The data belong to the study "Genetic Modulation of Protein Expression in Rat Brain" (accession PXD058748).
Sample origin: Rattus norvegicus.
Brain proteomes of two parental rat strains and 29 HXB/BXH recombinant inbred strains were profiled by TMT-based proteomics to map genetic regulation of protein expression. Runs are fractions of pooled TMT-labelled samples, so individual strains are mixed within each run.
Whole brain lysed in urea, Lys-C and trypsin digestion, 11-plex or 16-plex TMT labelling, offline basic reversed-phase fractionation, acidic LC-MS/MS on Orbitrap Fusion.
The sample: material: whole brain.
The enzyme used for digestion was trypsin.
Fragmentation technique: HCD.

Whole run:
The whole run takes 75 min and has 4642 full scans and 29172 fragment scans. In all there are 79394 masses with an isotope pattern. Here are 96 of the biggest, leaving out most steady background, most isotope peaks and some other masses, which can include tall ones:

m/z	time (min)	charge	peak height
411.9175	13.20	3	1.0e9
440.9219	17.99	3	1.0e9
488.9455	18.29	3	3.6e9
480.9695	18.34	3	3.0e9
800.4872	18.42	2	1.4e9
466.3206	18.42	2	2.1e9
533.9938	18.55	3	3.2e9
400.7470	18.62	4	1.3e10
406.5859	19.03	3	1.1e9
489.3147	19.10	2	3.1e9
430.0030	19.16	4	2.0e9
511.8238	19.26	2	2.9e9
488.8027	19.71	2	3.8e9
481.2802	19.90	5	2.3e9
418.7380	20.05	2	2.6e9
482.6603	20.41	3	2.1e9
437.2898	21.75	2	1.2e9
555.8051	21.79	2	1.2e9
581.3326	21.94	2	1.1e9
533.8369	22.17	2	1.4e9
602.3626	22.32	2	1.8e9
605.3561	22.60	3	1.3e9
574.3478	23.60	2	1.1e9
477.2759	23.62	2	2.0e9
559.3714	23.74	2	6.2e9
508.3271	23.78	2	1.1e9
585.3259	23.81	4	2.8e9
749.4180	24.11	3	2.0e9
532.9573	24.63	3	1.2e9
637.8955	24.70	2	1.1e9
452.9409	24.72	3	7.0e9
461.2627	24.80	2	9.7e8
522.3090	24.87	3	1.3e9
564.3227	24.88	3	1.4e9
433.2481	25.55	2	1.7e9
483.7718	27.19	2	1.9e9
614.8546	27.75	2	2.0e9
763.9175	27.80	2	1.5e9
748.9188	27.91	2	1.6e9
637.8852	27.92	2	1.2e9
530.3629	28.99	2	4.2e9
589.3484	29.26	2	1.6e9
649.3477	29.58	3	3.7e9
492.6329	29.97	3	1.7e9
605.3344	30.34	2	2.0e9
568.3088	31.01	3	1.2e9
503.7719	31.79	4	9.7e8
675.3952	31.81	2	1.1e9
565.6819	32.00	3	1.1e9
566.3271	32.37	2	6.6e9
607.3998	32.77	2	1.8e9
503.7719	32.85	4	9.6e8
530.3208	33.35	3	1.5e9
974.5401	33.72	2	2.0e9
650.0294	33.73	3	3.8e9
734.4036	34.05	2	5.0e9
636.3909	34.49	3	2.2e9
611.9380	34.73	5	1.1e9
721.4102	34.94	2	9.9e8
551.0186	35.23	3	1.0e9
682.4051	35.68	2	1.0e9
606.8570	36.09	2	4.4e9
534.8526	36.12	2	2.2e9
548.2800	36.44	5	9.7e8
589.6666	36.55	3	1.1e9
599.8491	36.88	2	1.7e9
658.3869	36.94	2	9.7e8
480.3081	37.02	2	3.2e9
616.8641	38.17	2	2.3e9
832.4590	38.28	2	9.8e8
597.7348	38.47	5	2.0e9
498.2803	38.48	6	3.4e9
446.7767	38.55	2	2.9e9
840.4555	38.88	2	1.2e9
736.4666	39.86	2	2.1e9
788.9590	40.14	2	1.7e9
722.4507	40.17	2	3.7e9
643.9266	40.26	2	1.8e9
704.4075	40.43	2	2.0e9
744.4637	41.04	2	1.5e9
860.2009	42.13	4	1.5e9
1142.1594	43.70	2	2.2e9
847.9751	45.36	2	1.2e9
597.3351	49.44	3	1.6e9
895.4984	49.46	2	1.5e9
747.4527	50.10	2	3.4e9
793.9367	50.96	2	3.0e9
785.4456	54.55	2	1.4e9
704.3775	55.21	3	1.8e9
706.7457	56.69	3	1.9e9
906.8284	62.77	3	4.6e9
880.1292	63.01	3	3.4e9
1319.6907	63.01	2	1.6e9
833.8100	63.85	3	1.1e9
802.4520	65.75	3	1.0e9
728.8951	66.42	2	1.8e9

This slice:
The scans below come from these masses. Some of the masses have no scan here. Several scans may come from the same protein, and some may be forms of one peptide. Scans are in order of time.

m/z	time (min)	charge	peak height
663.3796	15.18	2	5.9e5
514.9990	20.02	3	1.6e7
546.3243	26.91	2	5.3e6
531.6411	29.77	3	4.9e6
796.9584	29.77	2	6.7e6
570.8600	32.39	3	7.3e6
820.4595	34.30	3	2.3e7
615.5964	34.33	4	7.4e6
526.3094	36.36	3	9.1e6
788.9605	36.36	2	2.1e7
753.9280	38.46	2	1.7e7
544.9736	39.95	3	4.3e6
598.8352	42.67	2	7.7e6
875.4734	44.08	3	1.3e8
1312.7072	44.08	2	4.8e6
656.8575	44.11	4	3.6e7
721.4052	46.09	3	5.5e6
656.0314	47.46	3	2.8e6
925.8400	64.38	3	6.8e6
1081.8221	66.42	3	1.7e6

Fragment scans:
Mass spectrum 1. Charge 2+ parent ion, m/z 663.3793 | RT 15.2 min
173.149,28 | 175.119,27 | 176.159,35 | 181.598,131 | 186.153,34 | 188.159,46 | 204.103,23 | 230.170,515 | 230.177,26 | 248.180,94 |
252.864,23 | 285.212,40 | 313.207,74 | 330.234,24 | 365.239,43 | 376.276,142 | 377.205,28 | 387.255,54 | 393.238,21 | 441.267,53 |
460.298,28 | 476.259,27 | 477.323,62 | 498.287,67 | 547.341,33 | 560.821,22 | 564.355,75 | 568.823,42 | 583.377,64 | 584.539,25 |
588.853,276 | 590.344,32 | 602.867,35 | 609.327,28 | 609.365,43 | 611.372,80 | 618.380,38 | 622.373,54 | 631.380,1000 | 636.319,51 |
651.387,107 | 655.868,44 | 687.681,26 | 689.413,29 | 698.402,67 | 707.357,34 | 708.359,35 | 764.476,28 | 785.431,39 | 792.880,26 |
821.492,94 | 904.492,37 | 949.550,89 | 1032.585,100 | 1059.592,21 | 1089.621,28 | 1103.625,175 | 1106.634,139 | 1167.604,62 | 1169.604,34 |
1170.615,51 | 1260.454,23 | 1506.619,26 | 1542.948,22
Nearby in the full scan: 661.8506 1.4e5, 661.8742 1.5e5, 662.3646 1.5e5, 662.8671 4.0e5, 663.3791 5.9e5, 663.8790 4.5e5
Fragment matches: 230.170 intact tag, 376.276 y1, 377.205 b1, 441.267 b2-CH4SO, 460.298 y2-NH3, 477.323 y2, 498.287 b3-CH4SO, 564.355 y3, 611.372 b4-CH4SO, 631.380 parent-CH4SO++, 651.387 y4, 698.402 b5-CH4SO, 764.476 y5, 785.431 b6-CH4SO, 821.492 y6, 949.550 y7
Assignment: (tmt)-M(ox)QGLSSTK(tmt)
Chance of being right: 0.90

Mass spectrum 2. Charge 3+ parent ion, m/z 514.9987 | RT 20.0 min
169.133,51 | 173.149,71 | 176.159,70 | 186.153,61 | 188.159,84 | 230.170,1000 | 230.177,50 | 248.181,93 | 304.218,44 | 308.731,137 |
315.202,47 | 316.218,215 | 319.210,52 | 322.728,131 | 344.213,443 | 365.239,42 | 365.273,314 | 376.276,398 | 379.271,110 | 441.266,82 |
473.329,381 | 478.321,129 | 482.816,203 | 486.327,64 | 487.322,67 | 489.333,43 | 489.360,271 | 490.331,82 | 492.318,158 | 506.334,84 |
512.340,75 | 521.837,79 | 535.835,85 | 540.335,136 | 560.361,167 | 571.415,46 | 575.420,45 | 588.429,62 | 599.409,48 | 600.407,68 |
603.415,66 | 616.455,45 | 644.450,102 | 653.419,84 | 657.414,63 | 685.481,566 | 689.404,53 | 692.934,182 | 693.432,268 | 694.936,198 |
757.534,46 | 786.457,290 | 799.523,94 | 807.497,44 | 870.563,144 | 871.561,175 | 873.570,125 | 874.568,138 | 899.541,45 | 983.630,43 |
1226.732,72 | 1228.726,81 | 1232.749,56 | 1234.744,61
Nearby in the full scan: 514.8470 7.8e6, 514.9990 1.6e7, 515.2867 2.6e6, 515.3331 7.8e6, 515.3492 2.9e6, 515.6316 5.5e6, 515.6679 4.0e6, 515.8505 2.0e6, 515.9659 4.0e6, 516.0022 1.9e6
Fragment matches: 230.170 intact tag, 322.728 b2++, 376.276 y1, 379.271 b3++, 441.266 y6-H2O++, 473.329 y2, 492.318 b5++, 535.835 b6++, 560.361 y3, 616.455 a2, 644.450 b2, 689.404 y4, 757.534 b3, 786.457 y5, 899.541 y6, 983.630 b5
Assignment: (tmt)-GK(tmt)LPESPK(tmt)
Chance of being right: 0.99

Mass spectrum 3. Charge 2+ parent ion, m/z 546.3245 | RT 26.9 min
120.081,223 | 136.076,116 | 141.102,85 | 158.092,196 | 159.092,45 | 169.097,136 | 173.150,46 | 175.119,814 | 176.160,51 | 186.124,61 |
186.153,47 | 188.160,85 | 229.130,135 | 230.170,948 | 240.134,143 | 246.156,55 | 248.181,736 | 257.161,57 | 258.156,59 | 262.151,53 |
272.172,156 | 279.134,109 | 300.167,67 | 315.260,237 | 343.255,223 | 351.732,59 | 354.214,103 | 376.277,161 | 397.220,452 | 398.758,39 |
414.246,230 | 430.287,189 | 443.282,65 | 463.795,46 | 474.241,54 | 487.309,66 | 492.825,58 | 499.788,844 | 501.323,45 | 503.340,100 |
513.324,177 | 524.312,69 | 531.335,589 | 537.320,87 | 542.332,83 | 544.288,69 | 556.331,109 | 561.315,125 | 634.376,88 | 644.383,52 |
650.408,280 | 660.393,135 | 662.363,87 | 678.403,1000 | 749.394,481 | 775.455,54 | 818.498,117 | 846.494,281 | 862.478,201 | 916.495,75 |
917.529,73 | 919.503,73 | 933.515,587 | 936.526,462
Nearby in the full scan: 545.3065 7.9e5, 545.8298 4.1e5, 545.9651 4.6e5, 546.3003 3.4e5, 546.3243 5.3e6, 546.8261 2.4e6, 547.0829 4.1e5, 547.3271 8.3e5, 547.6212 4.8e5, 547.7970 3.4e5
Fragment matches: 120.081 imm. F, 141.102 int(PA-CO), 158.092 y1-NH3, 169.097 int(PA), 175.119 y1, 229.130 y2-NH3, 230.170 intact tag, 240.134 int(PAA), 246.156 y2, 300.167 y3-NH3, 315.260 a1, 343.255 b1, 397.220 y4-NH3, 414.246 y4, 430.287 b2, 503.340 a3, 513.324 b3-H2O, 531.335 b3, 537.320 parent-H2O++, 544.288 y5-NH3, 561.315 y5, 650.408 a4, 660.393 b4-H2O, 662.363 y6, 678.403 b4, 749.394 y7, 775.455 b5, 818.498 a6, 846.494 b6, 917.529 b7
Assignment: (tmt)-LSTFPAAR
Chance of being right: 0.99

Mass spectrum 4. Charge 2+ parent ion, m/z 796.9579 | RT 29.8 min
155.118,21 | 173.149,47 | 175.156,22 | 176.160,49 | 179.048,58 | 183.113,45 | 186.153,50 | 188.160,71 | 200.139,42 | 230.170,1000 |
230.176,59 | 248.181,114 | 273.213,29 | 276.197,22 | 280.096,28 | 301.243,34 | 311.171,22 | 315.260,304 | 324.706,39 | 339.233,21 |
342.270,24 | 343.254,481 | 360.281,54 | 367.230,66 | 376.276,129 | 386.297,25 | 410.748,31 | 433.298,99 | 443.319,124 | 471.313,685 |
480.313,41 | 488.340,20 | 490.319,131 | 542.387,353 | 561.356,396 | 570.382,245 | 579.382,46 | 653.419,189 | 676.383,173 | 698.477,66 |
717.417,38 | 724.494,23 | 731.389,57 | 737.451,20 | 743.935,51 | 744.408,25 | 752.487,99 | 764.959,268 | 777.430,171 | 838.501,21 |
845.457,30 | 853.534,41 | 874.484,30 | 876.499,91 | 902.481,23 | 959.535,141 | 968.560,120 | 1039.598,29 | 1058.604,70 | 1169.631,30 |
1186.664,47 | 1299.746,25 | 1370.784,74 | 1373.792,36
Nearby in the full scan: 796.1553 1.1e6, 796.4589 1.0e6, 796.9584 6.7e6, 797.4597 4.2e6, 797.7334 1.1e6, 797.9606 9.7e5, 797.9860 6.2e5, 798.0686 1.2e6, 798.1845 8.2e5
Fragment matches: 230.170 intact tag, 315.260 a1, 343.254 b1, 376.276 y1, 433.298 y2, 443.319 a2, 471.313 b2, 490.319 y3, 542.387 a3, 561.356 y4, 570.382 b3, 653.419 b4-CH4SO, 676.383 y5, 717.417 b4, 752.487 b5-CH4SO, 764.959 parent-CH4SO++, 777.430 y6, 853.534 b6-CH4SO, 876.499 y7, 959.535 y8-CH4SO, 968.560 b7-CH4SO, 1039.598 b8-CH4SO, 1058.604 y9-CH4SO, 1186.664 y10-CH4SO
Assignment: (tmt)-LQVM(ox)VTDAGGK(tmt)
Chance of being right: 0.99

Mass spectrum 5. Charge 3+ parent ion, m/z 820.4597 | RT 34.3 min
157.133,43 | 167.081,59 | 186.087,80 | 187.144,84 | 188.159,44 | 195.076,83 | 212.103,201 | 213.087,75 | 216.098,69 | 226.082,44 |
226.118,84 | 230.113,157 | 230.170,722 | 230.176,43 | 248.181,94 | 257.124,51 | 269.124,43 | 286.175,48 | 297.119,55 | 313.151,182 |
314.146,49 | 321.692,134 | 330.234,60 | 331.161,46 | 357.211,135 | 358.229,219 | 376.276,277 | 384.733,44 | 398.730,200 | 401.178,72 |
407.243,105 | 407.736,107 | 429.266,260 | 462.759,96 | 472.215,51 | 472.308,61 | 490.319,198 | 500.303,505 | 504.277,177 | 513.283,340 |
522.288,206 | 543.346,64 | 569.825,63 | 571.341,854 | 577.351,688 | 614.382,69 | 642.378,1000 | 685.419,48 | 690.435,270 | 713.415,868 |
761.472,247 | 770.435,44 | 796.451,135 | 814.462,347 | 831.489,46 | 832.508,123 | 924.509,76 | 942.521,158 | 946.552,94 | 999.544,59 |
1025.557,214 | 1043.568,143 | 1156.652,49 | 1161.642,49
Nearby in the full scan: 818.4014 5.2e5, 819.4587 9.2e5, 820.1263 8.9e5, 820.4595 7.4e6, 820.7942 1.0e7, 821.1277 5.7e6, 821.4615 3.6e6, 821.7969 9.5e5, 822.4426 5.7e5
Fragment matches: 186.087 int(NA), 212.103 int(TQ-H2O), 216.098 int(SQ), 230.113 int(TQ), 230.170 intact tag, 257.124 int(NAA), 286.175 int(TIA), 313.151 int(TQT-H2O), 314.146 int(QNA), 330.234 a1, 331.161 int(TQT), 357.211 int(TIAA), 358.229 b1, 376.276 y1, 401.178 int(ASQN), 429.266 b2, 472.308 a3, 490.319 y2, 500.303 b3, 543.346 a4, 571.341 b4, 577.351 y3, 614.382 a5, 642.378 b5, 685.419 a6, 690.435 y4, 713.415 b6, 761.472 y5, 796.451 b7-H2O, 814.462 b7, 832.508 y6, 924.509 b8-H2O, 942.521 b8, 946.552 y7, 1025.557 b9-H2O, 1043.568 b9, 1156.652 b10, 1161.642 y9
Assignment: (tmt)-QAAAAATQTIAASQNAAISNK(tmt)
Chance of being right: 0.99

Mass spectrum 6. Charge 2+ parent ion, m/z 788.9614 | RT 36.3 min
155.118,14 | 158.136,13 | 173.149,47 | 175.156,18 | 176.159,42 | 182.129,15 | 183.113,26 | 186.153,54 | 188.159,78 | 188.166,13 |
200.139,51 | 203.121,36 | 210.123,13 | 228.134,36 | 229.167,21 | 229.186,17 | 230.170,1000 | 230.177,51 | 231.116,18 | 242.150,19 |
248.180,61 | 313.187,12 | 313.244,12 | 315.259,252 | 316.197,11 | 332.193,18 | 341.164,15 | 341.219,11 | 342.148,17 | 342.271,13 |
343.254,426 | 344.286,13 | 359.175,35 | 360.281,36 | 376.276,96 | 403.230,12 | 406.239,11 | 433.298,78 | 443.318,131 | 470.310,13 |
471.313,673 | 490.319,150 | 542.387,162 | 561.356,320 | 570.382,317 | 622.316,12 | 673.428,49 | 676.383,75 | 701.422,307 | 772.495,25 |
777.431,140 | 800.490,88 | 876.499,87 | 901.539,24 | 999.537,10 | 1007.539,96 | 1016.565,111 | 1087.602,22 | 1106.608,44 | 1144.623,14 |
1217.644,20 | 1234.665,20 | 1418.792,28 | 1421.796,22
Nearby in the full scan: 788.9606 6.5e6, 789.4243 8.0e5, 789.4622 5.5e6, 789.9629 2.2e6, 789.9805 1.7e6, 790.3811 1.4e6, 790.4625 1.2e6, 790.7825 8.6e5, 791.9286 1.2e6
Compared with scan 4, the neutral mass is about 15.99 Da lighter. The peaks in common include that scan's b3, y1, y2, y3, y4, y5, y6 and y7. Shifted by that mass: that scan's b4 to 701.422.
Fragment matches: 200.139 int(QV-CO), 203.121 int(VM-CO), 228.134 int(QV), 230.170 intact tag, 231.116 int(VM), 315.259 a1, 343.254 b1, 359.175 int(QVM), 376.276 y1, 433.298 y2, 443.318 a2, 471.313 b2, 490.319 y3, 542.387 a3, 561.356 y4, 570.382 b3, 673.428 a4, 676.383 y5, 701.422 b4, 772.495 a5, 777.431 y6, 800.490 b5, 876.499 y7, 901.539 b6, 999.537 b7-NH3, 1007.539 y8, 1016.565 b7, 1087.602 b8, 1106.608 y9, 1144.623 b9, 1217.644 y10-NH3, 1234.665 y10
Assignment: (tmt)-LQVMVTDAGGK(tmt)
Chance of being right: 0.99

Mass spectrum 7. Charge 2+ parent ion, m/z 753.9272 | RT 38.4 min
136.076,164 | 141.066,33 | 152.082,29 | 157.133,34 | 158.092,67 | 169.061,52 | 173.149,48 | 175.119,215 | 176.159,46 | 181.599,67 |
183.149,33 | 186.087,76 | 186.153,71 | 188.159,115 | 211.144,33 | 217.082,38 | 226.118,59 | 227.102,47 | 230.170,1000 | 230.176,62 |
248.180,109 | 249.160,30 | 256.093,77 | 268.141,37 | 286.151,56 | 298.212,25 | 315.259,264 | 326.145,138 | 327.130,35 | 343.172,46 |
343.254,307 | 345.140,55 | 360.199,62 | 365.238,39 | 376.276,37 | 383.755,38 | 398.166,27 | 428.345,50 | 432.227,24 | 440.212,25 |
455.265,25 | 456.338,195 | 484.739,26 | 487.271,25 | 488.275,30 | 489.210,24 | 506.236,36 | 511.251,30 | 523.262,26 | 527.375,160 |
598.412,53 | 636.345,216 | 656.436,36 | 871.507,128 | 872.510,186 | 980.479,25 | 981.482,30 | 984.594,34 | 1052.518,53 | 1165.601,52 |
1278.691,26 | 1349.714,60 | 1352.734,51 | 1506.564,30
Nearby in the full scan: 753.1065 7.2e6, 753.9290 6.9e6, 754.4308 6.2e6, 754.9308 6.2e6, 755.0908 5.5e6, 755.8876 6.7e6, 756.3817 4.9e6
Fragment matches: 136.076 imm. Y, 158.092 y1-NH3, 175.119 y1, 230.170 intact tag, 286.151 y2-NH3, 315.259 a1, 343.172 y3-NH3, 343.254 b1, 345.140 int(AGTD), 360.199 y3, 428.345 a2, 456.338 b2, 506.236 y4-NH3, 523.262 y4, 527.375 b3, 598.412 b4, 636.345 y5, 871.507 b7, 980.479 y9, 981.482 y9 13C, 984.594 b8
Assignment: (tmt)-LLAAGTDLYGQR
Chance of being right: 0.99

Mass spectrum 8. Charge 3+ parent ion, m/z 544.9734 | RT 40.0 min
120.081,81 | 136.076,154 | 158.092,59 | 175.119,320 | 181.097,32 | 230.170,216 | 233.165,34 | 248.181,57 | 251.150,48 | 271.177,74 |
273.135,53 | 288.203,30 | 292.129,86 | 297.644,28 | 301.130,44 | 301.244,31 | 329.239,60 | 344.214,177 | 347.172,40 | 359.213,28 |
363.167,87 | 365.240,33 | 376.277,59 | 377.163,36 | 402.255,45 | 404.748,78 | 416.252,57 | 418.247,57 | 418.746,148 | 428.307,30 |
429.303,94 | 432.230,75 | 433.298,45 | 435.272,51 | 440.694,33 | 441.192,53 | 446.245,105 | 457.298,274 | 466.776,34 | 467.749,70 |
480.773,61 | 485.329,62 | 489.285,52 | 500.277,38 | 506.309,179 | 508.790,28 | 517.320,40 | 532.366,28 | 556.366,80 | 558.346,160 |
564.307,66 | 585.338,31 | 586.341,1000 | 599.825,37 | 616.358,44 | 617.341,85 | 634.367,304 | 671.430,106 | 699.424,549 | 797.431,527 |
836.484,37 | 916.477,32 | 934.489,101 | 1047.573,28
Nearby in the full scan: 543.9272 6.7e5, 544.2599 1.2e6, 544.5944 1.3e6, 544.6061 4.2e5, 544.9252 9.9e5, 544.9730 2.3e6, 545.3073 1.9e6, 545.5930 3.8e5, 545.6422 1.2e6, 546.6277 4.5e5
Fragment matches: 120.081 imm. F, 136.076 imm. Y, 158.092 y1-NH3, 175.119 y1, 230.170 intact tag, 251.150 int(LH), 271.177 y2-NH3, 273.135 int(HY-CO), 288.203 y2, 292.129 int(YQ), 301.130 int(HY), 344.214 b1, 347.172 int(QAF), 363.167 int(YQA), 418.247 y3-NH3, 418.746 b5++, 429.303 a2, 435.272 y3, 457.298 b2, 467.749 y7++, 489.285 y4-NH3, 500.277 b6++, 506.309 y4, 558.346 a3, 564.307 b7++, 586.341 b3, 599.825 b8++, 617.341 y5-NH3, 634.367 y5, 671.430 a4, 699.424 b4, 797.431 y6, 836.484 b5, 934.489 y7, 1047.573 y8
Assignment: (tmt)-NLELHYQAFLR
Chance of being right: 0.99

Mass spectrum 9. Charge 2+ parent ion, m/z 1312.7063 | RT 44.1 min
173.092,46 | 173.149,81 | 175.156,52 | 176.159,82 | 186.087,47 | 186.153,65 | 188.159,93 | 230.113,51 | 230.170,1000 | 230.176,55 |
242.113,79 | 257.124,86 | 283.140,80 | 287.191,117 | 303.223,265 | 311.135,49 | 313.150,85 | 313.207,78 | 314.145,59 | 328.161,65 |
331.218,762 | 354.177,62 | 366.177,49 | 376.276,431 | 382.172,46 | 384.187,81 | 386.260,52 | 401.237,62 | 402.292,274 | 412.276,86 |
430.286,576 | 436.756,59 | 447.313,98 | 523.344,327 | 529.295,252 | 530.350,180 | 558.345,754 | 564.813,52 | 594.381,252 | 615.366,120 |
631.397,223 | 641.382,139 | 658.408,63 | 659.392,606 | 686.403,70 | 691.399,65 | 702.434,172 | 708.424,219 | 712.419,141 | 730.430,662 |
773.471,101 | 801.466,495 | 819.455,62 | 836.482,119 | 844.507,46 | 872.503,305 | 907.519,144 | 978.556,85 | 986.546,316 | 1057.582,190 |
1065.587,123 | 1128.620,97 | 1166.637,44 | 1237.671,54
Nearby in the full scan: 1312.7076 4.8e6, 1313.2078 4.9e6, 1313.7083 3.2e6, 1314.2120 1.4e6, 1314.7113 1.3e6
Fragment matches: 173.092 int(TA), 186.087 int(AN), 230.113 int(QT), 230.170 intact tag, 257.124 int(AAN), 303.223 a1, 314.145 int(AQN), 328.161 int(AAAN), 331.218 b1, 376.276 y1, 402.292 a2, 412.276 b2-H2O, 430.286 b2, 523.344 y2, 530.350 a3, 558.345 b3, 594.381 y3, 631.397 a4, 641.382 b4-H2O, 659.392 b4, 691.399 y4-NH3, 702.434 a5, 708.424 y4, 712.419 b5-H2O, 730.430 b5, 773.471 a6, 801.466 b6, 819.455 y5-NH3, 836.482 y5, 844.507 a7, 872.503 b7, 907.519 y6, 978.556 y7, 986.546 b8, 1057.582 b9, 1065.587 y8, 1128.620 b10, 1166.637 y9, 1237.671 y10
Assignment: (tmt)-TVQTAAANAASTAATSAAQNAFK(tmt)
Chance of being right: 0.99

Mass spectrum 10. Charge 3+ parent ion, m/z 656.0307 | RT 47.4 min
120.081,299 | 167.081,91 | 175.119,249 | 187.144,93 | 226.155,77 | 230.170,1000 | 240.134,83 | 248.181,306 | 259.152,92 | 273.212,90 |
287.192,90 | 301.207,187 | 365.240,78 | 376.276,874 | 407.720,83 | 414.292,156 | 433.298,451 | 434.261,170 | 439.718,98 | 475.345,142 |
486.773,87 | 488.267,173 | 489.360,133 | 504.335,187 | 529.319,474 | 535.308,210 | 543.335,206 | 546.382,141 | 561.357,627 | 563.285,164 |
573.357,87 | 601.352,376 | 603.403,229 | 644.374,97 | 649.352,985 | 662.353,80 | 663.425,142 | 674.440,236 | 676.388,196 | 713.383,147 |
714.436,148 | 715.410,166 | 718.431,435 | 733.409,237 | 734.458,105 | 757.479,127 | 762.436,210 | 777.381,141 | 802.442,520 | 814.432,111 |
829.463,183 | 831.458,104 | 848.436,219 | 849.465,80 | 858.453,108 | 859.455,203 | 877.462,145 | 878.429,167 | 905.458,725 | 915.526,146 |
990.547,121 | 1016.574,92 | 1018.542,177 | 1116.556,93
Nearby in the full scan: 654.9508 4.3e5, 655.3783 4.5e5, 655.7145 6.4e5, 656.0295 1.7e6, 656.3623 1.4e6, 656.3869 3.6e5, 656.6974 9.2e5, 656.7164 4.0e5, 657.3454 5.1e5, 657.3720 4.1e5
Fragment matches: 120.081 imm. F, 175.119 y1, 230.170 intact tag, 287.192 b1, 434.261 b2, 535.308 b3, 644.374 y5, 649.352 b4, 715.410 y6, 762.436 b5, 802.442 y7, 831.458 b6-H2O, 849.465 b6, 915.526 y8, 1016.574 y9
Assignment: (tmt)-GFTNLSTTLSAQELVR
Chance of being right: 0.99

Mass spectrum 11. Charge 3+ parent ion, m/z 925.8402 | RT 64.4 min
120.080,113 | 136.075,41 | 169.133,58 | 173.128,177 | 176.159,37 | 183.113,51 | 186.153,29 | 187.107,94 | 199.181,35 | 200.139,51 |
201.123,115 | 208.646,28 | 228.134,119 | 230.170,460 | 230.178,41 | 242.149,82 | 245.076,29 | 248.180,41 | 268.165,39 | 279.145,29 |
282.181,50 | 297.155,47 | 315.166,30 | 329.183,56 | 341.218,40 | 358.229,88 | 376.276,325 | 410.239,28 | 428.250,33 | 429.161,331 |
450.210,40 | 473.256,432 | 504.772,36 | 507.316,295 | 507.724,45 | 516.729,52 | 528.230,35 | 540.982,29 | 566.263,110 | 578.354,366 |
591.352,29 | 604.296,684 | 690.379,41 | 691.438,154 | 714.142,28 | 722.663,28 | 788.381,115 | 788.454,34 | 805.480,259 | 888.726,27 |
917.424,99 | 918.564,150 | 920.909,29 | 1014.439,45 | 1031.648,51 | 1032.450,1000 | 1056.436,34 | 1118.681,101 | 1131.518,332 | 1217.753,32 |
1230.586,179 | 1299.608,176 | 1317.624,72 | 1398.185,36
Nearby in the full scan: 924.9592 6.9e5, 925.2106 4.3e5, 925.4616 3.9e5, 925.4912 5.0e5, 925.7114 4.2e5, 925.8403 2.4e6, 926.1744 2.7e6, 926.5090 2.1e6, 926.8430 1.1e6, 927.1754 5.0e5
Fragment matches: 173.128 int(SL-CO), 183.113 int(SL-H2O), 187.107 int(VS), 200.139 int(QV-CO), 201.123 int(SL), 228.134 int(QV), 230.170 intact tag, 242.149 int(LQ), 245.076 int(ED), 297.155 int(QVS-H2O), 315.166 int(QVS), 329.183 int(SLQ), 341.218 int(LQV), 358.229 b1, 376.276 y1, 428.250 int(VSLQ), 429.161 int(PSED), 473.256 b2, 507.316 y2, 528.230 int(PSEDV), 578.354 y3, 604.296 b3, 691.438 y4, 788.381 b5, 788.454 y5-NH3, 805.480 y5, 917.424 b6, 918.564 y6, 1014.439 b7-H2O, 1031.648 y7, 1032.450 b7, 1118.681 y8, 1131.518 b8, 1217.753 y9, 1230.586 b9, 1299.608 b10-H2O, 1317.624 b10
Assignment: (tmt)-QDMPSEDVVSLQVSLINLAMK(tmt)
Chance of being right: 0.99

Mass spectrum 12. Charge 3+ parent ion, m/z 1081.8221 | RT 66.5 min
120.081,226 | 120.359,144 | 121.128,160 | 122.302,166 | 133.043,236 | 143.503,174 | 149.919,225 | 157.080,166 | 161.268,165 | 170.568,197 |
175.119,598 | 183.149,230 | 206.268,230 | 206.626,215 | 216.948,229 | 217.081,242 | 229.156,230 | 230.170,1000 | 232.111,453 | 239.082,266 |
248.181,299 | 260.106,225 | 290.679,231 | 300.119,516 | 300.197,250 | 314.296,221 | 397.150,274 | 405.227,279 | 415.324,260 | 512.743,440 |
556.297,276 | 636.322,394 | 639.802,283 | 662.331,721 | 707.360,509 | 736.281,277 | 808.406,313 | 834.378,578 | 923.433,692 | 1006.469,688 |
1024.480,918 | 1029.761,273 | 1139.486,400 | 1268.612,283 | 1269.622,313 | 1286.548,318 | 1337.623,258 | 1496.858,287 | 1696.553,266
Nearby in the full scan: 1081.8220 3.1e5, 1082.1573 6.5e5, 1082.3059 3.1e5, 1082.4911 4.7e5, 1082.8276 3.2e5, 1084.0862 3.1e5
Fragment matches: 120.081 imm. F, 133.043 imm. C(cam), 175.119 y1, 217.081 int(TD), 230.170 intact tag, 232.111 int(C(cam)V-CO), 260.106 int(C(cam)V), 405.227 y3, 636.322 b3, 662.331 y6, 707.360 b4, 808.406 b5, 834.378 y8, 923.433 b6, 1006.469 b7-H2O, 1024.480 b7, 1139.486 y11, 1268.612 b9, 1269.622 b9 13C, 1286.548 y12
Assignment: (tmt)-YDQATDTIMC(cam)VTESIFSSMGDAGEMVR
Chance of being right: 0.90

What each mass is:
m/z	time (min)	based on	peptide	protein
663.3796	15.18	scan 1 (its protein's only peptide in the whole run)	(tmt)-M(ox)QGLSSTK(tmt)	Foxred2 (rests on one peptide)
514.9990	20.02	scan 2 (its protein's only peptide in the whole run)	(tmt)-GK(tmt)LPESPK(tmt)	Ubtf (rests on one peptide)
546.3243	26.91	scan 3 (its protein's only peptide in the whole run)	(tmt)-LSTFPAAR	Uevld (rests on one peptide)
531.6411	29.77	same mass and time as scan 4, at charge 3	(tmt)-LQVM(ox)VTDAGGK(tmt)	Tln2
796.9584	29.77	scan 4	(tmt)-LQVM(ox)VTDAGGK(tmt)	Tln2
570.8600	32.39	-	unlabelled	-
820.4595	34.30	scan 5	(tmt)-QAAAAATQTIAASQNAAISNK(tmt)	Tln2
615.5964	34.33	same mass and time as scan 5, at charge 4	(tmt)-QAAAAATQTIAASQNAAISNK(tmt)	Tln2
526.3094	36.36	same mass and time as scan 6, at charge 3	(tmt)-LQVMVTDAGGK(tmt)	Tln2
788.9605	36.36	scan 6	(tmt)-LQVMVTDAGGK(tmt)	Tln2
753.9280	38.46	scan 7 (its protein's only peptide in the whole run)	(tmt)-LLAAGTDLYGQR	Gfod1 (rests on one peptide)
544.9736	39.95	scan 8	(tmt)-NLELHYQAFLR	Plec
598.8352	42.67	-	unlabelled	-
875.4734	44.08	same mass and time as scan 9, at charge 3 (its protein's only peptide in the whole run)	(tmt)-TVQTAAANAASTAATSAAQNAFK(tmt)	Scamp1 (rests on one peptide)
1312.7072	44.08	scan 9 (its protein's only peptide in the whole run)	(tmt)-TVQTAAANAASTAATSAAQNAFK(tmt)	Scamp1 (rests on one peptide)
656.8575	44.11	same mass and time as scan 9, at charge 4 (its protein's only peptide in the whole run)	(tmt)-TVQTAAANAASTAATSAAQNAFK(tmt)	Scamp1 (rests on one peptide)
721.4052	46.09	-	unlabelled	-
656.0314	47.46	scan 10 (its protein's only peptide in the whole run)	(tmt)-GFTNLSTTLSAQELVR	Adcy8 (rests on one peptide)
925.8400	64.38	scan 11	(tmt)-QDMPSEDVVSLQVSLINLAMK(tmt)	Vps35
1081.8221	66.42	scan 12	(tmt)-YDQATDTIMC(cam)VTESIFSSMGDAGEMVR	Tln2

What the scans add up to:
- Scans 4, 5, 6 and 12: 3 peptides of Talin 2 (Tln2, D3ZA84). These scans cover residues 803-829, 928-948 and 2459-2469 of its 2559 residues.